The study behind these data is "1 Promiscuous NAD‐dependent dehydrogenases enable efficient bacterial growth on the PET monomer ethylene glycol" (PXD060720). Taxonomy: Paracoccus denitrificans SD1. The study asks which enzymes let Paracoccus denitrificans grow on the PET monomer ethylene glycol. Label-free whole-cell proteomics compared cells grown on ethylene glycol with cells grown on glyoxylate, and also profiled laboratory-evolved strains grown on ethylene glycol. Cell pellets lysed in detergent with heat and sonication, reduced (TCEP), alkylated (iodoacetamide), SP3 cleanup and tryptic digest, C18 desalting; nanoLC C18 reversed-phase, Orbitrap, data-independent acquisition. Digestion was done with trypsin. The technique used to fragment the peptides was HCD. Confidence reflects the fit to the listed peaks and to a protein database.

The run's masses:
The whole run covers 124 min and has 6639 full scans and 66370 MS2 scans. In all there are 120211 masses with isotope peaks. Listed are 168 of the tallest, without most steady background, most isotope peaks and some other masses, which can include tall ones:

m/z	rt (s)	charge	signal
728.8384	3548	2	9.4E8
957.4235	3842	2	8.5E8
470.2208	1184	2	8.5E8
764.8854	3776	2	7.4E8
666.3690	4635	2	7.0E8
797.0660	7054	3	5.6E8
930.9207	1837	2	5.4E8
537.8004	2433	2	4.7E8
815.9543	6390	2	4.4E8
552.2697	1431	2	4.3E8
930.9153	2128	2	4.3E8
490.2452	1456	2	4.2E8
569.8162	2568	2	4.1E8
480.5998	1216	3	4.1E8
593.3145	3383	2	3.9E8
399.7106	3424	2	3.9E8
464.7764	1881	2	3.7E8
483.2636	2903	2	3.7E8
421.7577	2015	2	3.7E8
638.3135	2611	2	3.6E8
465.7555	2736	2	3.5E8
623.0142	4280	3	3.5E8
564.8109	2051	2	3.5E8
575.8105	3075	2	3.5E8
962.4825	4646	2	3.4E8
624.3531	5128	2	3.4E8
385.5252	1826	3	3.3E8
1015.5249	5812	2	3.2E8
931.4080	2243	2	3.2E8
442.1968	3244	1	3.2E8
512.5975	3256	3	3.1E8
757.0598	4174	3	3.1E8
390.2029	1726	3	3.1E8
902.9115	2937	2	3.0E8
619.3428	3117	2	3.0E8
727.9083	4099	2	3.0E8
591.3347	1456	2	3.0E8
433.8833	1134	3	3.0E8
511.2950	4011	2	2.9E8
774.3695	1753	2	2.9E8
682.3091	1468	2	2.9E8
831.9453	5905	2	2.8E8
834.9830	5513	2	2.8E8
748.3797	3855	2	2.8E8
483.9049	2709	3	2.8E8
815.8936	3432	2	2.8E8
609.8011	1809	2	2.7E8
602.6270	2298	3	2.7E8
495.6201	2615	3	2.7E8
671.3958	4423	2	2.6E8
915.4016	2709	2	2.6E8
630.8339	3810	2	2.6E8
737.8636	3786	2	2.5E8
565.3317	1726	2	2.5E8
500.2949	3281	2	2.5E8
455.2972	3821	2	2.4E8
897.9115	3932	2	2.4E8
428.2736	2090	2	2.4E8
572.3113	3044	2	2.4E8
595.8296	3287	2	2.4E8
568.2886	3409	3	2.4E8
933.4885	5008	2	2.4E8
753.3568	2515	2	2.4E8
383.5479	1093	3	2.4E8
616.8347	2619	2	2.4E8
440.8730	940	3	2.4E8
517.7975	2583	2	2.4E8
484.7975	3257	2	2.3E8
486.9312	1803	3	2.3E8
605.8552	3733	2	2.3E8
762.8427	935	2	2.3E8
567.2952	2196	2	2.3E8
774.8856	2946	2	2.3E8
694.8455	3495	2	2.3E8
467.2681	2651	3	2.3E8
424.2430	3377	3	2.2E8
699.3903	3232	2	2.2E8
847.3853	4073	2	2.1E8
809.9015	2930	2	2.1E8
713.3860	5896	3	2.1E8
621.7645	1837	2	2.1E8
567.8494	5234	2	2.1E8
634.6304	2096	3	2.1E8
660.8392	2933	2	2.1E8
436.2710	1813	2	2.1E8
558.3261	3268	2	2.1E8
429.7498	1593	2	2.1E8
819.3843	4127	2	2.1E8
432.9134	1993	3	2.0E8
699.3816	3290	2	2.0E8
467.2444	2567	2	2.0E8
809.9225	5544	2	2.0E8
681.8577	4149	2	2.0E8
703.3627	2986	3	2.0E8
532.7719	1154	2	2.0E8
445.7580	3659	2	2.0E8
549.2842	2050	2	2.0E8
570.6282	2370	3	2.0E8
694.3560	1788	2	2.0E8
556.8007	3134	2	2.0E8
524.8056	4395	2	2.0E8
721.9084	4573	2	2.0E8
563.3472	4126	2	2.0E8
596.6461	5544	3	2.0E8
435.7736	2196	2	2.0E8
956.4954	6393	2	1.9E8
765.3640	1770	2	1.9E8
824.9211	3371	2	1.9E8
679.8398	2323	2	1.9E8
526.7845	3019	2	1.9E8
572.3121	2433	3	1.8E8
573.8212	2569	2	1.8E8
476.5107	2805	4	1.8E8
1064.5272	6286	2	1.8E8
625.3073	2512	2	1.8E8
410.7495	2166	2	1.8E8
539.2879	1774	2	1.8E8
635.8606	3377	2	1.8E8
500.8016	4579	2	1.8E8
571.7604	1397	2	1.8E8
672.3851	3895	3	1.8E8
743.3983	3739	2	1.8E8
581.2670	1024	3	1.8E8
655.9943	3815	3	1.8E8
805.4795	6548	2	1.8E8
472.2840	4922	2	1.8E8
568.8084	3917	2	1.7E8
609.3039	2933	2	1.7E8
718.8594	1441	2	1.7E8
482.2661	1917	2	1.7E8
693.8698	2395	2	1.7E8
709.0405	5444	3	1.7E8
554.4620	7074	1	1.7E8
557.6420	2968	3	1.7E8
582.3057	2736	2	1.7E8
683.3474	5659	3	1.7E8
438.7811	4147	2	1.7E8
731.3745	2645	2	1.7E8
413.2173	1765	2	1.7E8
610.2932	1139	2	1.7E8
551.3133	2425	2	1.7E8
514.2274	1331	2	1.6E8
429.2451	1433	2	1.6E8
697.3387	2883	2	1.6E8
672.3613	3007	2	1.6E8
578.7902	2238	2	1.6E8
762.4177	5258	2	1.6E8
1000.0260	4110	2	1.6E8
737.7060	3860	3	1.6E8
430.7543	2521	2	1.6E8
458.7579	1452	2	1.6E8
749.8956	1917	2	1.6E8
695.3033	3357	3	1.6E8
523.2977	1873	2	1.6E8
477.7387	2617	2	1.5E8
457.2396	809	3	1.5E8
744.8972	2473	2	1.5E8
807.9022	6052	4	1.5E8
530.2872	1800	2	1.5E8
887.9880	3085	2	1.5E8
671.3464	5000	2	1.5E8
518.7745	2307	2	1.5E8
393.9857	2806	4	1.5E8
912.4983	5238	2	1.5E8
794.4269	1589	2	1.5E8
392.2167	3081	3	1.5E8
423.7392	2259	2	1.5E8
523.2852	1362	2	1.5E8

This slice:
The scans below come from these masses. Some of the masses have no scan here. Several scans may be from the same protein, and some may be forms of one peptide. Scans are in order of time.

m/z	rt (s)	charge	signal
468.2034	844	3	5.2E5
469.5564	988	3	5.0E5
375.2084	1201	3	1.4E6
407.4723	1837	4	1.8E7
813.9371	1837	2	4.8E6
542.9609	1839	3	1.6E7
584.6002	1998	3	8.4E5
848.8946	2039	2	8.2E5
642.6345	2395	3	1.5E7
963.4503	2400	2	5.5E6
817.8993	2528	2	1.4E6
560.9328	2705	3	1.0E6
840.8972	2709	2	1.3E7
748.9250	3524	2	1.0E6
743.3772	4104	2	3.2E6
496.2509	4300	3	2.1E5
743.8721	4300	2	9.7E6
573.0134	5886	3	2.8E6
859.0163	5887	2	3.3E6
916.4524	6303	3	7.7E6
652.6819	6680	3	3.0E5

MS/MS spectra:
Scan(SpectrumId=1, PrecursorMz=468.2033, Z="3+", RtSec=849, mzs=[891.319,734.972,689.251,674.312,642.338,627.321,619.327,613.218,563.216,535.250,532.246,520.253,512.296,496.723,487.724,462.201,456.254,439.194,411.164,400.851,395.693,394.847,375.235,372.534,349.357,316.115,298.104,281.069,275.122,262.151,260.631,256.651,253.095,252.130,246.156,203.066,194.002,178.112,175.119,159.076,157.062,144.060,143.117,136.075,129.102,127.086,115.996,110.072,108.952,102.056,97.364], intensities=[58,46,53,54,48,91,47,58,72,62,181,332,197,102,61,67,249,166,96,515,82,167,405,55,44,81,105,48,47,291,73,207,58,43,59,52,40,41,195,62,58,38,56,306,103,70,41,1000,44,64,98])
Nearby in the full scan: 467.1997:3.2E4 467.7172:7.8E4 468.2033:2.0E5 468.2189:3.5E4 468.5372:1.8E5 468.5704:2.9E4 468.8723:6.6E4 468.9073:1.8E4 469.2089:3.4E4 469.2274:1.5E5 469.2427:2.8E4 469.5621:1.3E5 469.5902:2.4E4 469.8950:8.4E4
Annotated peaks:
- y1, 175.119
- y2, 262.151
- y3, 375.235
- y4, 512.296
- y4(2+), 256.651
- y5, 627.321
- y6(2+), 395.693
- y8(2+), 496.723
- y9(2+), 532.246
- y10(3+), 400.851
- y11(3+), 439.194
- b2, 203.066
- b4, 411.164
- b6, 613.218
- b8, 891.319
- y8-H2O(2+), 487.724
- b6-H2O(2+), 298.104
- parent-H2O(3+), 462.201
- internal AS, 159.076
- internal DH, 253.095
- Imm-H, 110.072
- Imm-Y, 136.075
Call: SDHASDYDHLSR
Estimated probability: 99%
From: Putative helicase/exonuclease (Pden_2795, A1B5T5)

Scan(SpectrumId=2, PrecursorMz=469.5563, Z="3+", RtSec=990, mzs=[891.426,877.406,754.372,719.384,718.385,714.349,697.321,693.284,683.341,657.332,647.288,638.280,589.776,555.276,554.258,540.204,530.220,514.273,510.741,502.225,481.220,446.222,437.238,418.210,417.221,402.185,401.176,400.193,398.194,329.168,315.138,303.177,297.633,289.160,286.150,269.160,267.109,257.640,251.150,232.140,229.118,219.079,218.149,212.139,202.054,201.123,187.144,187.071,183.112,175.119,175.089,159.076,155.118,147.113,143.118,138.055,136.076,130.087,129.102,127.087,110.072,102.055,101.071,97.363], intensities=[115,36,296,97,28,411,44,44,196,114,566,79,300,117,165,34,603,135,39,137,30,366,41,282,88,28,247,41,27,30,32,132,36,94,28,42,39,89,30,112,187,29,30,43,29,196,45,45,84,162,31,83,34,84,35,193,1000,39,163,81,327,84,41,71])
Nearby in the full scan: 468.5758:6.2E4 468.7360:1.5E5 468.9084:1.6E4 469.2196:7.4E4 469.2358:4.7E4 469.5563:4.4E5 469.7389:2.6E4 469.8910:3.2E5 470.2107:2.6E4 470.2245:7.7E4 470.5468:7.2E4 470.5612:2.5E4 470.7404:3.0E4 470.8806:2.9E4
Annotated peaks:
- y1, 175.119
- y2, 232.140
- y4, 555.276
- y5, 683.341
- y6, 754.372
- y7, 891.426
- y7(2+), 446.222
- y8(2+), 510.741
- y9(2+), 554.258
- y10(2+), 589.776
- y11(2+), 647.288
- b2, 229.118
- y8-NH3(2+), 502.225
- y11-H2O(2+), 638.280
- a2, 201.123
- Imm-Q, 101.071
- Imm-E, 102.055
- Imm-H, 110.072
Call: IDASEHAQHWGR
Estimated probability: 99%
From: Putative helicase/exonuclease (Pden_2795, A1B5T5)

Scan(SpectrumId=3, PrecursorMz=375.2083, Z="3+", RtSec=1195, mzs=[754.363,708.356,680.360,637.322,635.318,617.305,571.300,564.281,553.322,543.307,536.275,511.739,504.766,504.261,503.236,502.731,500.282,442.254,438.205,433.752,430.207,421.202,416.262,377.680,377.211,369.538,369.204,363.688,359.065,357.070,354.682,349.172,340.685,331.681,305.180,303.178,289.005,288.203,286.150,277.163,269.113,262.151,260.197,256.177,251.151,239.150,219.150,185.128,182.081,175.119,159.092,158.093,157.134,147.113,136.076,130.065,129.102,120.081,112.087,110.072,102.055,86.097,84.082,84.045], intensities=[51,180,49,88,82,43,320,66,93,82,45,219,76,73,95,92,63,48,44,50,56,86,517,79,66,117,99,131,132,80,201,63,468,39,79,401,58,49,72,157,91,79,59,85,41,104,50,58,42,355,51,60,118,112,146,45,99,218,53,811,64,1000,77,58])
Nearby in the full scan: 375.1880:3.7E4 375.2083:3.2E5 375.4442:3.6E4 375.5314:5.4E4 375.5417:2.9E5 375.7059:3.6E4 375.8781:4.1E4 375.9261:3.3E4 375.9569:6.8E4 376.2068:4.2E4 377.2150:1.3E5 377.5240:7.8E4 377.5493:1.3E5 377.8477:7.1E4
Annotated peaks:
- y1, 175.119
- y2, 303.178
- y3, 416.262
- y4, 553.322
- y4(2+), 277.163
- b2, 256.177
- b3, 442.254
- b4, 571.300
- b4(2+), 286.150
- b5, 708.356
- b5(2+), 354.682
- y1-NH3, 158.093
- y7-NH3(2+), 504.261
- b2-NH3, 239.150
- a4, 543.307
- a5, 680.360
- parent-H2O(3+), 369.204
- parent-NH3(3+), 369.538
- internal HI, 251.151
- Imm-E-H2O, 84.045
- Imm-L/I, 86.097
- Imm-E, 102.055
- Imm-H, 110.072
- Imm-R-NH3, 112.087
- Imm-W, 159.092
- y7-NH3(2+) M+1, 504.766
Call: VRWEHIQR
Estimated probability: 99%
From: Photosynthetic apparatus regulatory protein RegA (Pden_2781, A1B5S1)

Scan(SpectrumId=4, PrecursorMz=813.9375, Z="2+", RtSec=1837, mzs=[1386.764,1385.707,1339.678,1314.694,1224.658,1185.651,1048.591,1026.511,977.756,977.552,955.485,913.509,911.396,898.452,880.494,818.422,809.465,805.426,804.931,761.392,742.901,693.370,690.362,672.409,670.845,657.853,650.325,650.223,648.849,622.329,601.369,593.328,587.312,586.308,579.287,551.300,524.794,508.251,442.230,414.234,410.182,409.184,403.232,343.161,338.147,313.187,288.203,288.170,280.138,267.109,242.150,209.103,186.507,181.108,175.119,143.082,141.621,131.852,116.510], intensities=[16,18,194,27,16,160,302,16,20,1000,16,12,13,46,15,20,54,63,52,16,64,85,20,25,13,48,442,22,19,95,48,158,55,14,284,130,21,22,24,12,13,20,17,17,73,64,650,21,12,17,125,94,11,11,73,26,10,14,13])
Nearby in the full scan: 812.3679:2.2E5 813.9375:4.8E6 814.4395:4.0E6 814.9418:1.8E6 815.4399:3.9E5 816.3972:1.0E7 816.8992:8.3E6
Annotated peaks:
- y1, 175.119
- y2, 288.203
- y3, 403.232
- y5, 601.369
- y6, 672.409
- y7, 809.465
- y8, 880.494
- y9, 977.552
- y10, 1048.591
- y10(2+), 524.794
- y11, 1185.651
- y11(2+), 593.328
- y12, 1314.694
- y12(2+), 657.853
- y13(2+), 693.370
- y14(2+), 742.901
- b2, 143.082
- b3, 242.150
- b4, 313.187
- b5, 442.230
- b6, 579.287
- b7, 650.325
- b9, 818.422
- b10, 955.485
- b11, 1026.511
- b13, 1224.658
- b14, 1339.678
- y12-H2O(2+), 648.849
- a5, 414.234
- a7, 622.329
- parent-H2O(2+), 804.931
- parent-NH3(2+), 805.426
- internal HA-CO, 181.108
- internal HA, 209.103
- internal EH, 267.109
- internal AHA, 280.138
- internal AEH, 338.147
- internal AEHA, 409.184
Call: AAVAEHAPAHAVVDLR
Estimated probability: 99%
From: Photosynthetic apparatus regulatory protein RegA (Pden_2781, A1B5S1)

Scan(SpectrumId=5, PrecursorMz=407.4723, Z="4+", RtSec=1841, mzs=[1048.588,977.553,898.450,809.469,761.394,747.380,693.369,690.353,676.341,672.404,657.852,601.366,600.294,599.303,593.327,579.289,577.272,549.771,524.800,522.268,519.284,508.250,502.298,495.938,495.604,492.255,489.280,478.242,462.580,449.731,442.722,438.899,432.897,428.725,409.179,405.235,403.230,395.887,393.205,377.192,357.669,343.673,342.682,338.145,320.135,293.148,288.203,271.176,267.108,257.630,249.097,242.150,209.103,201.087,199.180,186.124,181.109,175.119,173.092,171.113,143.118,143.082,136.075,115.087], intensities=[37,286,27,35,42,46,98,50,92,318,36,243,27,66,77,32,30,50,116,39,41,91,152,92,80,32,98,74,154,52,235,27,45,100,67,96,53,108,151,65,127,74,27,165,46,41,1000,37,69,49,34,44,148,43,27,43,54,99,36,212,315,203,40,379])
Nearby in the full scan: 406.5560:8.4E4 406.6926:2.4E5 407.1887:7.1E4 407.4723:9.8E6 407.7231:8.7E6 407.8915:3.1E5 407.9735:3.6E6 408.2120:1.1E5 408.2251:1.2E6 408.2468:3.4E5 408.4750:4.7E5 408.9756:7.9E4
The same neutral mass as scan 4, in a different charge state and at about the same time. The peaks in common include that scan's y6, y7, y9, y10, y10(2+), y11(2+), y12(2+) and y13(2+).
Annotated peaks:
- y1, 175.119
- y2, 288.203
- y3, 403.230
- y4, 502.298
- y5, 601.366
- y6, 672.404
- y7, 809.469
- y7(2+), 405.235
- y9, 977.553
- y9(2+), 489.280
- y10, 1048.588
- y10(2+), 524.800
- y11(2+), 593.327
- y11(3+), 395.887
- y12(2+), 657.852
- y12(3+), 438.899
- y13(2+), 693.369
- y13(3+), 462.580
- y14(3+), 495.604
- y15(3+), 519.284
- b2, 143.082
- b3, 242.150
- b6, 579.289
- b8, 747.380
- b10(2+), 478.242
- y2-NH3, 271.176
- a2, 115.087
- internal AV-CO, 143.118
- internal AV, 171.113
- internal AE-CO, 173.092
- internal HA-CO, 181.109
- internal AE, 201.087
- internal HA, 209.103
- internal EH-H2O, 249.097
- internal EH, 267.108
- internal AEH-H2O, 320.135
- internal AEH, 338.145
- internal HAPA, 377.192
- y14(3+) M+1, 495.938
Call: AAVAEHAPAHAVVDLR
Estimated probability: 99%
From: Photosynthetic apparatus regulatory protein RegA (Pden_2781, A1B5S1)

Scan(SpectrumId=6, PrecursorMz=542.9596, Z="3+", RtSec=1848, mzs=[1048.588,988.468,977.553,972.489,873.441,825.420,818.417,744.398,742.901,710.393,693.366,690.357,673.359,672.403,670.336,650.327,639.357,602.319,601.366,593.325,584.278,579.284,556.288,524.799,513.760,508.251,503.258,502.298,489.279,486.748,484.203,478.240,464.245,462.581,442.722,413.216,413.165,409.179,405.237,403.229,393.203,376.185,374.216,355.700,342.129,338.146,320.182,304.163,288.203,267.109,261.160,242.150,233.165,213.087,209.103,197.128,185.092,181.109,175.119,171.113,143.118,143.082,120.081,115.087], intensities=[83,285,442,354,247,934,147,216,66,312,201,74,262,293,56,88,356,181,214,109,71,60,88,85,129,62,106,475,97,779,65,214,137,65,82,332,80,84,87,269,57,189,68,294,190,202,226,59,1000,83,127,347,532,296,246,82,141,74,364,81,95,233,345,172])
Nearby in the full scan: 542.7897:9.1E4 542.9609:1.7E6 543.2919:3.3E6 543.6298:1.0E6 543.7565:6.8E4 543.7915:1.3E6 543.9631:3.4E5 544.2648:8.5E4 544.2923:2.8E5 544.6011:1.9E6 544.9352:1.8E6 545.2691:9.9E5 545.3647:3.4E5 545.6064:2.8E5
The same neutral mass as scan 5, at another charge and at about the same time. Shared peaks include that scan's y7(2+), y9, y9(2+), y10, y10(2+), y11(2+), y13(2+) and y13(3+).
Annotated peaks:
- y1, 175.119
- y2, 288.203
- y3, 403.229
- y4, 502.298
- y5, 601.366
- y6, 672.403
- y7(2+), 405.237
- y9, 977.553
- y9(2+), 489.279
- y10, 1048.588
- y10(2+), 524.799
- y11(2+), 593.325
- y13(2+), 693.366
- y13(3+), 462.581
- y14(2+), 742.901
- b2, 143.082
- b3, 242.150
- b6, 579.284
- b7, 650.327
- b9, 818.417
- b10(2+), 478.240
- b11(2+), 513.760
- b14(2+), 670.336
- a2, 115.087
- internal AEH, 338.146
Call: AAVAEHAPAHAVVDLR
Estimated probability: 99%
From: Photosynthetic apparatus regulatory protein RegA (Pden_2781, A1B5S1)
Likely co-fragmented peptide: IFDAHVVER (2+, m/z 543.29): b2 261.160, y2 304.163, b3 376.185, y5 639.357, y6 710.393, y7 825.420, y8 972.489

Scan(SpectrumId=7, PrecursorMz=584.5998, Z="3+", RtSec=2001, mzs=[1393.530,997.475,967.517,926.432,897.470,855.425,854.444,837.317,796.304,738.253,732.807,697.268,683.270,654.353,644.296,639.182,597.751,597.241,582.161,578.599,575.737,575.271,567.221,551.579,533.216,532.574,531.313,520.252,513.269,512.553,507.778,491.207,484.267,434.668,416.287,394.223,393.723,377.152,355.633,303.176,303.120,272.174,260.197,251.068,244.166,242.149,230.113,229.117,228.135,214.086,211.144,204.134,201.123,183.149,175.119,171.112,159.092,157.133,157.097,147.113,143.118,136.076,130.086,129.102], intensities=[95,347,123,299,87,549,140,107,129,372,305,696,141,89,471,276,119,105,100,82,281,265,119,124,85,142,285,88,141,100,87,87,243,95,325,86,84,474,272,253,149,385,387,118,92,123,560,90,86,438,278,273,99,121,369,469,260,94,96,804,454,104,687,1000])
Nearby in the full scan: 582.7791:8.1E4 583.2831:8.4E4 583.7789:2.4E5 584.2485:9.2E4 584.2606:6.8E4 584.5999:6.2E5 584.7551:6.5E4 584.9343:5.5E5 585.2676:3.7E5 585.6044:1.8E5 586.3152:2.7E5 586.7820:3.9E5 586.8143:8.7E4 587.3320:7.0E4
Annotated peaks: nothing assigned
Call: no reliable match

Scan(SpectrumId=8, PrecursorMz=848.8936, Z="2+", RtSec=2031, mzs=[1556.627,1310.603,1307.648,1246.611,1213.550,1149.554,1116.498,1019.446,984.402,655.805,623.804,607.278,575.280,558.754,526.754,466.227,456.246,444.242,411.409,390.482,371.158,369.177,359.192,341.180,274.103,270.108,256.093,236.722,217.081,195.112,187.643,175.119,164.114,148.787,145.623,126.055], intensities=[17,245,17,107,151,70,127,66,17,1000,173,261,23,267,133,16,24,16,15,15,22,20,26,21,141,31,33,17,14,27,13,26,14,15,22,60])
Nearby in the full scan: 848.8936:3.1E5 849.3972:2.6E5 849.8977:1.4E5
Annotated peaks:
- y1, 175.119
- y9, 1019.446
- y10, 1116.498
- y10(2+), 558.754
- y11, 1213.550
- y11(2+), 607.278
- y12, 1310.603
- y12(2+), 655.805
- b3, 274.103
- y10-CH4SO(2+), 526.754
- y11-CH4SO, 1149.554
- y11-CH4SO(2+), 575.280
- y12-CH4SO, 1246.611
- y12-CH4SO(2+), 623.804
- b3-H2O, 256.093
- b4-H2O, 369.177
- b5-H2O, 466.227
- internal PP, 195.112
- internal DT, 217.081
Call: GDTLPPPPETPM[+15.9949]SADR
Estimated probability: 90%
From: Photosynthetic apparatus regulatory protein RegA (Pden_2781, A1B5S1)

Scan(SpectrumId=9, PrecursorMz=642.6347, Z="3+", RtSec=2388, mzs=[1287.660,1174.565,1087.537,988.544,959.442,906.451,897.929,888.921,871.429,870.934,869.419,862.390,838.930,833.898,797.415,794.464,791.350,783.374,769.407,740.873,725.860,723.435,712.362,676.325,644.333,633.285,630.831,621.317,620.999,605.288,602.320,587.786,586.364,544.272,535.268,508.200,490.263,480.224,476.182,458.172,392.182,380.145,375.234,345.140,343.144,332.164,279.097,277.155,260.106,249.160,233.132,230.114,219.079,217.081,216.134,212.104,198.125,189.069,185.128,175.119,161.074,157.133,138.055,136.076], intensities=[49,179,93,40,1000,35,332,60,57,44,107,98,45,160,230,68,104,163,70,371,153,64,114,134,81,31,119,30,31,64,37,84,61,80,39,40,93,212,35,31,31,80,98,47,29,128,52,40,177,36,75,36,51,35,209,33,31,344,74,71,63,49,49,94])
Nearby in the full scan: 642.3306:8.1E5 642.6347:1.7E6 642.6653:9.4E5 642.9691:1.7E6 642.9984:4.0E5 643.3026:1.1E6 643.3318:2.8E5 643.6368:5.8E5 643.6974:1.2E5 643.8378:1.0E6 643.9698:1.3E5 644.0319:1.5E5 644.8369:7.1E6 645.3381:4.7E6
Annotated peaks:
- y1, 175.119
- y3, 375.234
- y4, 490.263
- y5, 605.288
- y6, 676.325
- y7, 791.350
- y8, 862.390
- y9, 959.442
- y9(2+), 480.224
- y10, 1087.537
- y10(2+), 544.272
- y11, 1174.565
- y11(2+), 587.786
- y12, 1287.660
- y12(2+), 644.333
- y13(2+), 725.860
- y14(2+), 783.374
- y15(2+), 833.898
- y16(2+), 869.419
- y17(2+), 897.929
- b2, 189.069
- b3, 260.106
- b5, 476.182
- y10-H2O(2+), 535.268
- y17-H2O(2+), 888.921
- b4-H2O, 343.144
- b5-H2O, 458.172
- a2, 161.074
- internal SK-H2O, 198.125
- internal GAT-H2O, 212.104
- internal SK, 216.134
- internal TD, 217.081
- internal GAT, 230.114
- internal YL-CO, 249.160
- internal YL, 277.155
- internal DY, 279.097
- internal GATD, 345.140
- internal TDY, 380.145
- internal DYL, 392.182
- Imm-Y, 136.076
Call: MGATDYLSKPADADDVTR
Estimated probability: 99%
From: Photosynthetic apparatus regulatory protein RegA (Pden_2781, A1B5S1)
Likely co-fragmented peptide: IAM[+15.9949]LGYGSQGHAHALNLR (3+, m/z 642.33): b2 185.128, b3 332.164, y5 586.364, y7 794.464, y9 988.544

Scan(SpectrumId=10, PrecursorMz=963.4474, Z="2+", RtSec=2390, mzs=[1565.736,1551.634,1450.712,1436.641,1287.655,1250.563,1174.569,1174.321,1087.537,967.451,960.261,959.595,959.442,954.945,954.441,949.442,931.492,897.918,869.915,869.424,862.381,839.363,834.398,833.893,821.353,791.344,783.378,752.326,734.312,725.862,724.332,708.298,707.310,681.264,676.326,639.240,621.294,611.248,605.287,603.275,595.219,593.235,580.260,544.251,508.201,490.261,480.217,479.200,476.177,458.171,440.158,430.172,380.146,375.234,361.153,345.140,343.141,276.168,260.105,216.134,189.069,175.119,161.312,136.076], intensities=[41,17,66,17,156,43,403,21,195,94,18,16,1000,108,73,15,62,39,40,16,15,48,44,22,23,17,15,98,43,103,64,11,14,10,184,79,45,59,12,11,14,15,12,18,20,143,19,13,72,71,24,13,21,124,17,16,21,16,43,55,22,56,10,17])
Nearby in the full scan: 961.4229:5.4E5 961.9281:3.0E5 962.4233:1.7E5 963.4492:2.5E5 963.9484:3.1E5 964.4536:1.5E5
Same neutral mass as scan 9, in a different charge state and at about the same time. Recurring here: scan 9's y10, y11, y12, y13(2+), y14(2+), y15(2+), y16(2+) and y17(2+).
Annotated peaks:
- y1, 175.119
- y2, 276.168
- y3, 375.234
- y4, 490.261
- y5, 605.287
- y6, 676.326
- y7, 791.344
- y8, 862.381
- y9, 959.442
- y9(2+), 480.217
- y10, 1087.537
- y11, 1174.569
- y12, 1287.655
- y13, 1450.712
- y13(2+), 725.862
- y14, 1565.736
- y14(2+), 783.378
- y15(2+), 833.893
- y16(2+), 869.424
- y17(2+), 897.918
- b2, 189.069
- b3, 260.105
- b4, 361.153
- b5, 476.177
- b6, 639.240
- b7, 752.326
- b8, 839.363
- b9, 967.451
- b12, 1250.563
- b14, 1436.641
- b15, 1551.634
- b4-H2O, 343.141
- b5-H2O, 458.171
- b7-H2O, 734.312
- b8-H2O, 821.353
- b9-H2O, 949.442
- a6, 611.248
- a7, 724.332
- parent-H2O(2+), 954.441
- parent-NH3(2+), 954.945
- internal SK, 216.134
- internal GATD, 345.140
- internal TDY, 380.146
- Imm-Y, 136.076
- y15(2+) M+1, 834.398
Call: MGATDYLSKPADADDVTR
Estimated probability: 99%
From: Photosynthetic apparatus regulatory protein RegA (Pden_2781, A1B5S1)

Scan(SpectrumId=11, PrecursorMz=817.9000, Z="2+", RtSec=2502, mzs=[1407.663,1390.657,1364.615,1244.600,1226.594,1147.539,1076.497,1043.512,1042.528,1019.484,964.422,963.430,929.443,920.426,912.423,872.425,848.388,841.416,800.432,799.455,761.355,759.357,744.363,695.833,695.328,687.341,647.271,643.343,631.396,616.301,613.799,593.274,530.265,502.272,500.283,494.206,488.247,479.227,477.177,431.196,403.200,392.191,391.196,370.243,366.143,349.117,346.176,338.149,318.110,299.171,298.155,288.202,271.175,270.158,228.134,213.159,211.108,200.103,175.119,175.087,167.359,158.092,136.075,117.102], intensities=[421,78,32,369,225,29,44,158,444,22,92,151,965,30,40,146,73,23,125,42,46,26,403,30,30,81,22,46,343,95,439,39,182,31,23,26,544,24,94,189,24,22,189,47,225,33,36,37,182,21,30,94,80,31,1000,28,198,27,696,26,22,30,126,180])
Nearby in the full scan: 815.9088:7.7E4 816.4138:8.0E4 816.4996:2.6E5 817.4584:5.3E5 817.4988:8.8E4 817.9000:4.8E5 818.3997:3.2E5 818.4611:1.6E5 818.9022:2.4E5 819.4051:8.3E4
Annotated peaks: nothing assigned
Call: no peptide assigned

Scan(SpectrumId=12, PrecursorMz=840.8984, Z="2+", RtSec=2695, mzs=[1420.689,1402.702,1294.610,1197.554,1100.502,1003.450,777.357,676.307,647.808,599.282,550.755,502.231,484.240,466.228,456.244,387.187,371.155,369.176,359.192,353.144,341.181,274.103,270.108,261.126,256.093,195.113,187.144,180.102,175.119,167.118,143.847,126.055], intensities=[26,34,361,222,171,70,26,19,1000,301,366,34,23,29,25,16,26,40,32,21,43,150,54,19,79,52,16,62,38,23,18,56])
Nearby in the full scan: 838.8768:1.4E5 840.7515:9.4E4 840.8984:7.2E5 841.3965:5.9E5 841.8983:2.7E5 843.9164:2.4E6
Against scan 8, this peptide measures about 15.99 Da lighter. Shared peaks include that scan's b3 and y1. Shifted by that mass, divided by the ion's charge: that scan's y9 to 1003.450, y10 to 1100.502, y10(2+) to 550.755, y11 to 1197.554, y11(2+) to 599.282.
Annotated peaks:
- y1, 175.119
- y6, 676.307
- y7, 777.357
- y9, 1003.450
- y9(2+), 502.231
- y10, 1100.502
- y10(2+), 550.755
- y11, 1197.554
- y11(2+), 599.282
- y12, 1294.610
- y12(2+), 647.808
- b3, 274.103
- b4, 387.187
- b5, 484.240
- b3-H2O, 256.093
- b4-H2O, 369.176
- b5-H2O, 466.228
- a4, 359.192
- a5, 456.244
- internal PP-CO, 167.118
- internal PP, 195.113
Call: GDTLPPPPETPMSADR
Estimated probability: 99%
From: Photosynthetic apparatus regulatory protein RegA (Pden_2781, A1B5S1)

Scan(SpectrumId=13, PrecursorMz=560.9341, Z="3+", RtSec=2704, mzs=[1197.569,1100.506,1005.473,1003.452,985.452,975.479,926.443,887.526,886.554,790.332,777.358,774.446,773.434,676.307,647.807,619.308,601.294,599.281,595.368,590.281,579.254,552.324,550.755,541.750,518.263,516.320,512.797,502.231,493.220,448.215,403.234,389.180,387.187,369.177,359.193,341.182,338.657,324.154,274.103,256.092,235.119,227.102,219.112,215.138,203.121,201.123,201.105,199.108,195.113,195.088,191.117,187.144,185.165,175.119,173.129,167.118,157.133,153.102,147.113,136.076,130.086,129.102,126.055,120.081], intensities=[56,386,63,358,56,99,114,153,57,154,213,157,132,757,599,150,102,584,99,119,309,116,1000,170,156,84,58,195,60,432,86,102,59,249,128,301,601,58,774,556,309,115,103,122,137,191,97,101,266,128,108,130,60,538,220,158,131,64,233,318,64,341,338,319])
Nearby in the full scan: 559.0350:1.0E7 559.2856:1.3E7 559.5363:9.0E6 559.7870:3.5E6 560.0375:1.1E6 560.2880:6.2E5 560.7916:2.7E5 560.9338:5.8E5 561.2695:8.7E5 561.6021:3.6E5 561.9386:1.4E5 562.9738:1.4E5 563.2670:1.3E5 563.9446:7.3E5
Same neutral mass as scan 12, at another charge and at about the same time. Recurring here: that scan's y7, y9, y9(2+), y10, y10(2+), y11, y11(2+) and y12(2+).
Annotated peaks:
- y1, 175.119
- y4, 448.215
- y5, 579.254
- y6, 676.307
- y6(2+), 338.657
- y7, 777.358
- y7(2+), 389.180
- y9, 1003.452
- y9(2+), 502.231
- y10, 1100.506
- y10(2+), 550.755
- y11, 1197.569
- y11(2+), 599.281
- y12(2+), 647.807
- b3, 274.103
- b4, 387.187
- y9-H2O, 985.452
- y9-H2O(2+), 493.220
- y10-H2O(2+), 541.750
- y11-H2O(2+), 590.281
- b3-H2O, 256.092
- b4-H2O, 369.177
- a4, 359.193
- internal PP-CO, 167.118
- internal TL-CO, 187.144
- internal PP, 195.113
- internal TP, 199.108
- internal TL, 215.138
- internal PE, 227.102
- internal PPE, 324.154
- internal PPPPE, 518.263
- internal PPPPET, 619.308
Call: GDTLPPPPETPMSADR
Estimated probability: 99%
From: Photosynthetic apparatus regulatory protein RegA (Pden_2781, A1B5S1)

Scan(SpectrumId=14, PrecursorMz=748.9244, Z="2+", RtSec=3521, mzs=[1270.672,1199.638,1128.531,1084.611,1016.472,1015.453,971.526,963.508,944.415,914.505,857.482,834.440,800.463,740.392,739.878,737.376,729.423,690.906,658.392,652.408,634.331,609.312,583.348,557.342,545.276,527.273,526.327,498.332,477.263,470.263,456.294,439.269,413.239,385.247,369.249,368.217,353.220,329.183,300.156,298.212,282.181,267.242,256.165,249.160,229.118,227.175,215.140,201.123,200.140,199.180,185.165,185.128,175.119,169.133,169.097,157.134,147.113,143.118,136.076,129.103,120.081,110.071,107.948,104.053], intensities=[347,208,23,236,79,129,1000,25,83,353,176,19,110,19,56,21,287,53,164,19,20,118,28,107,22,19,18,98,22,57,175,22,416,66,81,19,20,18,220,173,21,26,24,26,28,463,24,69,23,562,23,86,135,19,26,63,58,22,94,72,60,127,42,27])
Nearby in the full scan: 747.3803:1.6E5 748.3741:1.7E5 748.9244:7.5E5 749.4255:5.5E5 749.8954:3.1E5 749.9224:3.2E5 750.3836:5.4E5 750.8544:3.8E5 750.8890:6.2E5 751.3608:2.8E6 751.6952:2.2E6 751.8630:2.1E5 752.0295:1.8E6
Annotated peaks:
- y1, 175.119
- y4, 456.294
- y5, 557.342
- y6, 658.392
- y7, 729.423
- y8, 800.463
- y9, 857.482
- y10, 914.505
- y11, 971.526
- y12, 1084.611
- y13, 1199.638
- y14, 1270.672
- b2, 227.175
- b3, 298.212
- b4, 413.239
- b5, 526.327
- b6, 583.348
- y4-NH3, 439.269
- y11-H2O(2+), 477.263
- a2, 199.180
- a4, 385.247
- a5, 498.332
- internal IA-CO, 157.134
- internal IA, 185.128
- internal DL-CO, 201.123
- internal DL, 229.118
- internal PLA, 282.181
- internal IAD, 300.156
Call: LIADLGGGAATTPLAR
Estimated probability: 99%
From: Putative helicase/exonuclease (Pden_2795, A1B5T5)

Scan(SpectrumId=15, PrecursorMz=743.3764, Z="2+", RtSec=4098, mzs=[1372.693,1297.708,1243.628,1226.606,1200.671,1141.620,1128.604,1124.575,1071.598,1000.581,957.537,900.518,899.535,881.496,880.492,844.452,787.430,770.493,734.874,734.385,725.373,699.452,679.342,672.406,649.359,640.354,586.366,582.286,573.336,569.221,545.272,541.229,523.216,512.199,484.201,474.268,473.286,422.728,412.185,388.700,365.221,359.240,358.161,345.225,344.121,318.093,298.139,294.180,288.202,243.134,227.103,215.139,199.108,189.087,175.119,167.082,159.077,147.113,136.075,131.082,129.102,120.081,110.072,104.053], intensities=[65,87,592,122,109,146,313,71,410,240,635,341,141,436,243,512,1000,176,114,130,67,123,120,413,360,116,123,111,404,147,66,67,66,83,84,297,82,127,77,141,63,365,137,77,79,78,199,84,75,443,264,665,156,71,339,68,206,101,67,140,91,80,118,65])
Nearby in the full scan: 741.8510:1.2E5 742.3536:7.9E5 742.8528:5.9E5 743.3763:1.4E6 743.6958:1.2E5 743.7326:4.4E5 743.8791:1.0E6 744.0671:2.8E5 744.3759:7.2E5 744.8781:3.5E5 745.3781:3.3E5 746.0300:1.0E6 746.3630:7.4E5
Annotated peaks:
- y1, 175.119
- y2, 288.202
- y3, 359.240
- y4, 474.268
- y5, 573.336
- y6, 672.406
- y7, 787.430
- y8, 900.518
- y9, 957.537
- y11, 1128.604
- y12, 1243.628
- b2, 243.134
- b3, 358.161
- y12-NH3, 1226.606
- b5-NH3, 512.199
- b6-NH3, 569.221
- a2, 215.139
- parent-NH3(2+), 734.874
- internal DGNG, 344.121
Call: LEDGNGLDVVDALR
Estimated probability: 90%
From: Photosynthetic apparatus regulatory protein RegA (Pden_2781, A1B5S1)
Likely co-fragmented peptide: STPEATEAILQGLR (2+, m/z 743.40): b2 189.087, y3 345.225, y4 473.286, y5 586.366, y6 699.452, y7 770.493, y8 899.535, y9 1000.581, y12 1297.708

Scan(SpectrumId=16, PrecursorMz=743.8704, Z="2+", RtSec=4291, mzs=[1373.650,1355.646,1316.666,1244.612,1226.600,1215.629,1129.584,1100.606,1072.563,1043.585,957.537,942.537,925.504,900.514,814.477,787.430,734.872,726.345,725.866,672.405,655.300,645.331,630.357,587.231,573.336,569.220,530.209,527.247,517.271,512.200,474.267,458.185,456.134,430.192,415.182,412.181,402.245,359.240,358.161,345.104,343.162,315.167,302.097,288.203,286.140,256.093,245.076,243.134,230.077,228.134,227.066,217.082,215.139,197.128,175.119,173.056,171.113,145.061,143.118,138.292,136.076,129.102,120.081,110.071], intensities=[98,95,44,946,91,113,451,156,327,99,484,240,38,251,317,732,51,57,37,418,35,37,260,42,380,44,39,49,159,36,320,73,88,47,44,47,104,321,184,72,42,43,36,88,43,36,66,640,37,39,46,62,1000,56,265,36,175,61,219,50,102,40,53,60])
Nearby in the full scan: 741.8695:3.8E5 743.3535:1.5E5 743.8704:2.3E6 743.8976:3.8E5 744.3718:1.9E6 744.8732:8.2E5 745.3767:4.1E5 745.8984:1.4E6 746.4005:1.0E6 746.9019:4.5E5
Against scan 15, the neutral mass is about 0.99 Da heavier. Recurring here: that scan's y2, y3, y4, y5, y6, y7, y8 and y9. Shifted by that mass: scan 15's y11 to 1129.584, y12 to 1244.612.
Annotated peaks:
- y1, 175.119
- y2, 288.203
- y3, 359.240
- y4, 474.267
- y5, 573.336
- y6, 672.405
- y7, 787.430
- y8, 900.514
- y9, 957.537
- y10, 1072.563
- y11, 1129.584
- y12, 1244.612
- y13, 1373.650
- b2, 243.134
- b3, 358.161
- b4, 415.182
- b5, 530.209
- b6, 587.231
- y12-H2O, 1226.600
- y13-H2O, 1355.646
- b5-H2O, 512.200
- b6-H2O, 569.220
- a2, 215.139
- parent-H2O(2+), 734.872
- internal GL-CO, 143.118
- internal DG-CO, 145.061
- internal GL, 171.113
- internal DG, 173.056
- internal ED-CO, 217.082
- internal ED-H2O, 227.066
- internal GN[+0.9840]G, 230.077
- internal ED, 245.076
- internal N[+0.9840]GL, 286.140
- internal EDG, 302.097
- internal GN[+0.9840]GL, 343.162
- internal DGN[+0.9840]G, 345.104
Call: LEDGN[+0.9840]GLDVVDALR
Estimated probability: 99%
From: Photosynthetic apparatus regulatory protein RegA (Pden_2781, A1B5S1)

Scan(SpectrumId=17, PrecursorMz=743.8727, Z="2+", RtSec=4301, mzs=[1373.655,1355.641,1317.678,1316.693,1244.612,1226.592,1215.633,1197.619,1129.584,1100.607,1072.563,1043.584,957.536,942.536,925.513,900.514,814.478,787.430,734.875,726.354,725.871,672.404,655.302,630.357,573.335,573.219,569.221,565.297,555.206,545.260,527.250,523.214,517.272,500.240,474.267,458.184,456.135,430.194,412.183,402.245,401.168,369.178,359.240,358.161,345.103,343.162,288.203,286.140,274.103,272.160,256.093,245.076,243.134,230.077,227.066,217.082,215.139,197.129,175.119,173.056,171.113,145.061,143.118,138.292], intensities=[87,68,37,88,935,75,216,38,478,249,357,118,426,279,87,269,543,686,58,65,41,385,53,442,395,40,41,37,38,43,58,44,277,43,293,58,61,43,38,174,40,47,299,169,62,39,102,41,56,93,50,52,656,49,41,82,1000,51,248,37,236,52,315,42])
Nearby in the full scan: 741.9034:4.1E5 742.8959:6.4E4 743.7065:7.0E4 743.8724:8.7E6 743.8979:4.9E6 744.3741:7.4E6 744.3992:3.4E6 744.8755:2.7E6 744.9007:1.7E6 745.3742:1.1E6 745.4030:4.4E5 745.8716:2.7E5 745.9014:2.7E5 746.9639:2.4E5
Same precursor as scan 16 and at about the same time. The peaks in common include scan 16's y6, y7, y8, y9, y10, y11, y12 and y13.
Annotated peaks:
- y1, 175.119
- y2, 288.203
- y3, 359.240
- y4, 474.267
- y5, 573.335
- y6, 672.404
- y7, 787.430
- y8, 900.514
- y9, 957.536
- y10, 1072.563
- y11, 1129.584
- y11(2+), 565.297
- y12, 1244.612
- y13, 1373.655
- b2, 243.134
- b3, 358.161
- y12-H2O, 1226.592
- y13-H2O, 1355.641
- b6-H2O, 569.221
- a2, 215.139
- internal GL-CO, 143.118
- internal DG-CO, 145.061
- internal GL, 171.113
- internal DG, 173.056
- internal ED-CO, 217.082
- internal ED-H2O, 227.066
- internal GN[+0.9840]G, 230.077
- internal ED, 245.076
- internal N[+0.9840]GL, 286.140
- internal GN[+0.9840]GL, 343.162
- internal DGN[+0.9840]G, 345.103
- internal N[+0.9840]GLD, 401.168
Call: LEDGN[+0.9840]GLDVVDALR
Estimated probability: 99%
From: Photosynthetic apparatus regulatory protein RegA (Pden_2781, A1B5S1)

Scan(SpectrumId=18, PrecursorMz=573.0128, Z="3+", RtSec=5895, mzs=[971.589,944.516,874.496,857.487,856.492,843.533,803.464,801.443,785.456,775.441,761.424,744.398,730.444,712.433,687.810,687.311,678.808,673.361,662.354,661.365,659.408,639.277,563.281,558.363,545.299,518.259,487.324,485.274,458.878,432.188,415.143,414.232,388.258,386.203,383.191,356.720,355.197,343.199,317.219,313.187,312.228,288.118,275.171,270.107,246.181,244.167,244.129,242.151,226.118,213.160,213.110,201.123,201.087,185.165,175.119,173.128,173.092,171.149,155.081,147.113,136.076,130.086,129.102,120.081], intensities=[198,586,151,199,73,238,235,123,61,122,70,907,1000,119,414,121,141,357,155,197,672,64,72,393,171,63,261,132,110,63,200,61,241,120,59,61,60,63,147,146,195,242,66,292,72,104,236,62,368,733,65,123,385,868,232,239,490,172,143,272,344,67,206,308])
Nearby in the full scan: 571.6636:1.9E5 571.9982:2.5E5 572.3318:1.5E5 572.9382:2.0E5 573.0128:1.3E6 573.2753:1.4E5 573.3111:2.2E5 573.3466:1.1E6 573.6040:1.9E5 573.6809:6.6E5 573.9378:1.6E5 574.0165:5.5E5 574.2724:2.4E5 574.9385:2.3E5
Annotated peaks:
- y1, 147.113
- y2, 246.181
- y3, 317.219
- y4, 388.258
- y5, 487.324
- y5(2+), 244.167
- y6, 558.363
- y7, 659.408
- y8, 730.444
- y9, 843.533
- y11, 971.589
- b2, 213.160
- b3, 312.228
- b8, 803.464
- b9, 874.496
- y1-H2O, 129.102
- y1-NH3, 130.086
- y8-H2O, 712.433
- y8-H2O(2+), 356.720
- b8-H2O, 785.456
- b9-H2O, 856.492
- a2, 185.165
- internal AT-H2O, 155.081
- internal AT, 173.092
- internal ATA-H2O, 226.118
- internal GAI, 242.151
- internal ATA, 244.129
- internal GAIA, 313.187
- internal ATAV, 343.199
- Imm-Y, 136.076
Call: IVVLTGYGAIATAVAAVK
Estimated probability: 99%
From: Photosynthetic apparatus regulatory protein RegA (Pden_2781, A1B5S1)

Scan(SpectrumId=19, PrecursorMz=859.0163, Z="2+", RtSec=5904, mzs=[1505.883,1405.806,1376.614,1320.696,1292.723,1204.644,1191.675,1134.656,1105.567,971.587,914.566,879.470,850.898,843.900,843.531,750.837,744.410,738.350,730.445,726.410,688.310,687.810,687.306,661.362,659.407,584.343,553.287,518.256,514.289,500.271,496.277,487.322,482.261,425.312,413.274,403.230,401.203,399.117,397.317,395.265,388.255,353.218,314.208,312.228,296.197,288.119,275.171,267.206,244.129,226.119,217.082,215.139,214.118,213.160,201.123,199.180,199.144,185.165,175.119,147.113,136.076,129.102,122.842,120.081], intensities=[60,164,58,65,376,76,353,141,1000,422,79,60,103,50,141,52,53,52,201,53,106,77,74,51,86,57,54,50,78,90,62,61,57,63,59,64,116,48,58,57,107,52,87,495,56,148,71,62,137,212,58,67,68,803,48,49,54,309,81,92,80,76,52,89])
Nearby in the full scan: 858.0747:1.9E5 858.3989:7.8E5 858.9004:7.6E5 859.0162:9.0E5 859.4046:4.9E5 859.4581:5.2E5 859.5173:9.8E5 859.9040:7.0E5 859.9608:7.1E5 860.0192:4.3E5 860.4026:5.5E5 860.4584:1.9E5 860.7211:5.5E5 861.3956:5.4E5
The same neutral mass as scan 18, at another charge and at about the same time. Shared peaks include that scan's b3, y1, y4, y5, y7, y8, y9 and y11.
Annotated peaks:
- y1, 147.113
- y4, 388.255
- y5, 487.322
- y7, 659.407
- y8, 730.445
- y9, 843.531
- y10, 914.566
- y11, 971.587
- y12, 1134.656
- y13, 1191.675
- y14, 1292.723
- y15, 1405.806
- b2, 213.160
- b3, 312.228
- b4, 425.312
- y1-H2O, 129.102
- a2, 185.165
- a4, 397.317
- internal VV, 199.144
- internal LT, 215.139
- internal ATA-H2O, 226.119
- internal ATA, 244.129
- internal VVLT, 413.274
- Imm-Y, 136.076
Call: IVVLTGYGAIATAVAAVK
Estimated probability: 99%
From: Photosynthetic apparatus regulatory protein RegA (Pden_2781, A1B5S1)
Likely co-fragmented peptide: LLSEAVPEFAPLFER (2+, m/z 859.46): y1 175.119, b3 314.208, b5 514.289, y7 879.470, y9 1105.567, y10 1204.644

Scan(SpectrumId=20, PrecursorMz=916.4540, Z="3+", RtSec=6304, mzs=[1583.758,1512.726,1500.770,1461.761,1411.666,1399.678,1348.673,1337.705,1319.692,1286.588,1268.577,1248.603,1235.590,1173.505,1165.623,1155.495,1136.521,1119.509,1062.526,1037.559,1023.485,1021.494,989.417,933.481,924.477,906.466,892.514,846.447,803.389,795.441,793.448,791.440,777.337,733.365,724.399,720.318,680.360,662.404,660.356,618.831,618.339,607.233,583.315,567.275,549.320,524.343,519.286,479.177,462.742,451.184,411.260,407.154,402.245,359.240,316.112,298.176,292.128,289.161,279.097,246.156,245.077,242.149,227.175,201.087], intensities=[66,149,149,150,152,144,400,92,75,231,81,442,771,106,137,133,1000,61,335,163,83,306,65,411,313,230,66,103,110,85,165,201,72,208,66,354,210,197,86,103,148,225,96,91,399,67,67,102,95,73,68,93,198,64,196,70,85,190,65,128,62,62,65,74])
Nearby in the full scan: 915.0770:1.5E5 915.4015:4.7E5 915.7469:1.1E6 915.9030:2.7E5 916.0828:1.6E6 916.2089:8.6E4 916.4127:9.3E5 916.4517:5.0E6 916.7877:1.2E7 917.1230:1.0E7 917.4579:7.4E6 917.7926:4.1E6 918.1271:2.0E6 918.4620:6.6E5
Annotated peaks:
- y2, 289.161
- y3, 402.245
- y5, 662.404
- y6, 791.440
- y7, 906.466
- y8, 1021.494
- y9, 1136.521
- y10, 1235.590
- y11, 1348.673
- y12, 1461.761
- b2, 201.087
- b3, 316.112
- b4, 479.177
- b5, 607.233
- b6, 720.318
- b7, 777.337
- b9, 989.417
- b11, 1173.505
- b12, 1286.588
- b13, 1399.678
- b11-H2O, 1155.495
- b12-H2O, 1268.577
- a4, 451.184
- internal LL, 227.175
- internal QI, 242.149
- internal ED, 245.077
- internal DY, 279.097
- internal YQ, 292.128
- internal PSL, 298.176
- internal DYQ, 407.154
- internal PSLL, 411.260
- internal PSLLL, 524.343
Call: AEDYQIGPDPSLLLVDDDEIFLNR
Estimated probability: 99%
From: Photosynthetic apparatus regulatory protein RegA (Pden_2781, A1B5S1)
Likely co-fragmented peptide: LRPEVEAELQATYWESLDQMLAR (3+, m/z 916.79): y2 246.156, y3 359.240, y5 618.339, b6 724.399, y6 733.365, y7 846.447, b8 924.477, y8 933.481, b9 1037.559, y9 1062.526, b10 1165.623, y10 1248.603, b12 1337.705, y11 1411.666, b13 1500.770, y13 1583.758

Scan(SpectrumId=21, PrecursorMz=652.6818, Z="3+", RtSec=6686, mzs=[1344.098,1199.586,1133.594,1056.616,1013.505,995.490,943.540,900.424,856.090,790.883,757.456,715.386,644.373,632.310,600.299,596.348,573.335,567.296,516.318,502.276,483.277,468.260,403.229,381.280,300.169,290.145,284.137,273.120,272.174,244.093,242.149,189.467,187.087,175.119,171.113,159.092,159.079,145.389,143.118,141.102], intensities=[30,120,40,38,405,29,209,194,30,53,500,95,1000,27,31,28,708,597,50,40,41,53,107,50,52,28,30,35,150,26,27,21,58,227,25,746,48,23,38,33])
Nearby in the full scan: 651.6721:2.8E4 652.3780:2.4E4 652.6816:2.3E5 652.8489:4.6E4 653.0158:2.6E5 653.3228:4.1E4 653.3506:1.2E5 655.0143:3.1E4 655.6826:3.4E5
Annotated peaks:
- y1, 175.119
- y2, 290.145
- y3, 403.229
- y4, 516.318
- y5, 573.335
- y6, 644.373
- y7, 757.456
- y8, 943.540
- y9, 1056.616
- b3, 244.093
- b9, 900.424
- b10, 1013.505
- b11, 1199.586
- b11(2+), 600.299
- y2-NH3, 273.120
- b10-H2O, 995.490
- internal GL-CO, 143.118
- internal GL, 171.113
- internal LAG, 242.149
- internal LW-CO, 272.174
- internal PW, 284.137
- internal LW, 300.169
- internal PWAL, 468.260
- Imm-W, 159.092
Call: GDASSKPWALWLAGLLDR
Estimated probability: 99%
From: Putative helicase/exonuclease (Pden_2795, A1B5T5)

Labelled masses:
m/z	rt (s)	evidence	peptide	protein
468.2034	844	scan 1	SDHASDYDHLSR	Putative helicase/exonuclease (A1B5T5)
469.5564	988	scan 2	IDASEHAQHWGR	Putative helicase/exonuclease (A1B5T5)
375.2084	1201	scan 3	VRWEHIQR	Photosynthetic apparatus regulatory protein RegA (A1B5S1)
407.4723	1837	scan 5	AAVAEHAPAHAVVDLR	Photosynthetic apparatus regulatory protein RegA (A1B5S1)
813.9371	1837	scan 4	AAVAEHAPAHAVVDLR	Photosynthetic apparatus regulatory protein RegA (A1B5S1)
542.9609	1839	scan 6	AAVAEHAPAHAVVDLR	Photosynthetic apparatus regulatory protein RegA (A1B5S1)
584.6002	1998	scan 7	unassigned	-
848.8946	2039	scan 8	GDTLPPPPETPM[+15.9949]SADR	Photosynthetic apparatus regulatory protein RegA (A1B5S1)
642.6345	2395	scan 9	MGATDYLSKPADADDVTR	Photosynthetic apparatus regulatory protein RegA (A1B5S1)
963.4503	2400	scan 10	MGATDYLSKPADADDVTR	Photosynthetic apparatus regulatory protein RegA (A1B5S1)
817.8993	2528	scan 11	unassigned	-
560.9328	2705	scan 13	GDTLPPPPETPMSADR	Photosynthetic apparatus regulatory protein RegA (A1B5S1)
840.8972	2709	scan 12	GDTLPPPPETPMSADR	Photosynthetic apparatus regulatory protein RegA (A1B5S1)
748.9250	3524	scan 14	LIADLGGGAATTPLAR	Putative helicase/exonuclease (A1B5T5)
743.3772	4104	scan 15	LEDGNGLDVVDALR	Photosynthetic apparatus regulatory protein RegA (A1B5S1)
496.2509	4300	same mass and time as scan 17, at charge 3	LEDGN[+0.9840]GLDVVDALR	Photosynthetic apparatus regulatory protein RegA (A1B5S1)
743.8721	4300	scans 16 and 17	LEDGN[+0.9840]GLDVVDALR	Photosynthetic apparatus regulatory protein RegA (A1B5S1)
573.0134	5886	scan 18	IVVLTGYGAIATAVAAVK	Photosynthetic apparatus regulatory protein RegA (A1B5S1)
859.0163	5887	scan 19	IVVLTGYGAIATAVAAVK	Photosynthetic apparatus regulatory protein RegA (A1B5S1)
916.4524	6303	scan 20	AEDYQIGPDPSLLLVDDDEIFLNR	Photosynthetic apparatus regulatory protein RegA (A1B5S1)
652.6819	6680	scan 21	GDASSKPWALWLAGLLDR	Putative helicase/exonuclease (A1B5T5)

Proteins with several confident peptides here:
- Scans 1, 2, 14 and 21: 4 peptides of Putative helicase/exonuclease (Pden_2795, A1B5T5). These scans cover residues 70-85, 136-147, 444-461 and 950-961 of its 980 residues.
- Scans 3, 4, 5, 6, 8, 9, 10, 12, 13, 15, 16, 17, 18, 19 and 20: 7 peptides of Photosynthetic apparatus regulatory protein RegA (Pden_2781, A1B5S1). These scans cover residues 2-25, 48-77, 85-120 and 126-149 of its 182 residues.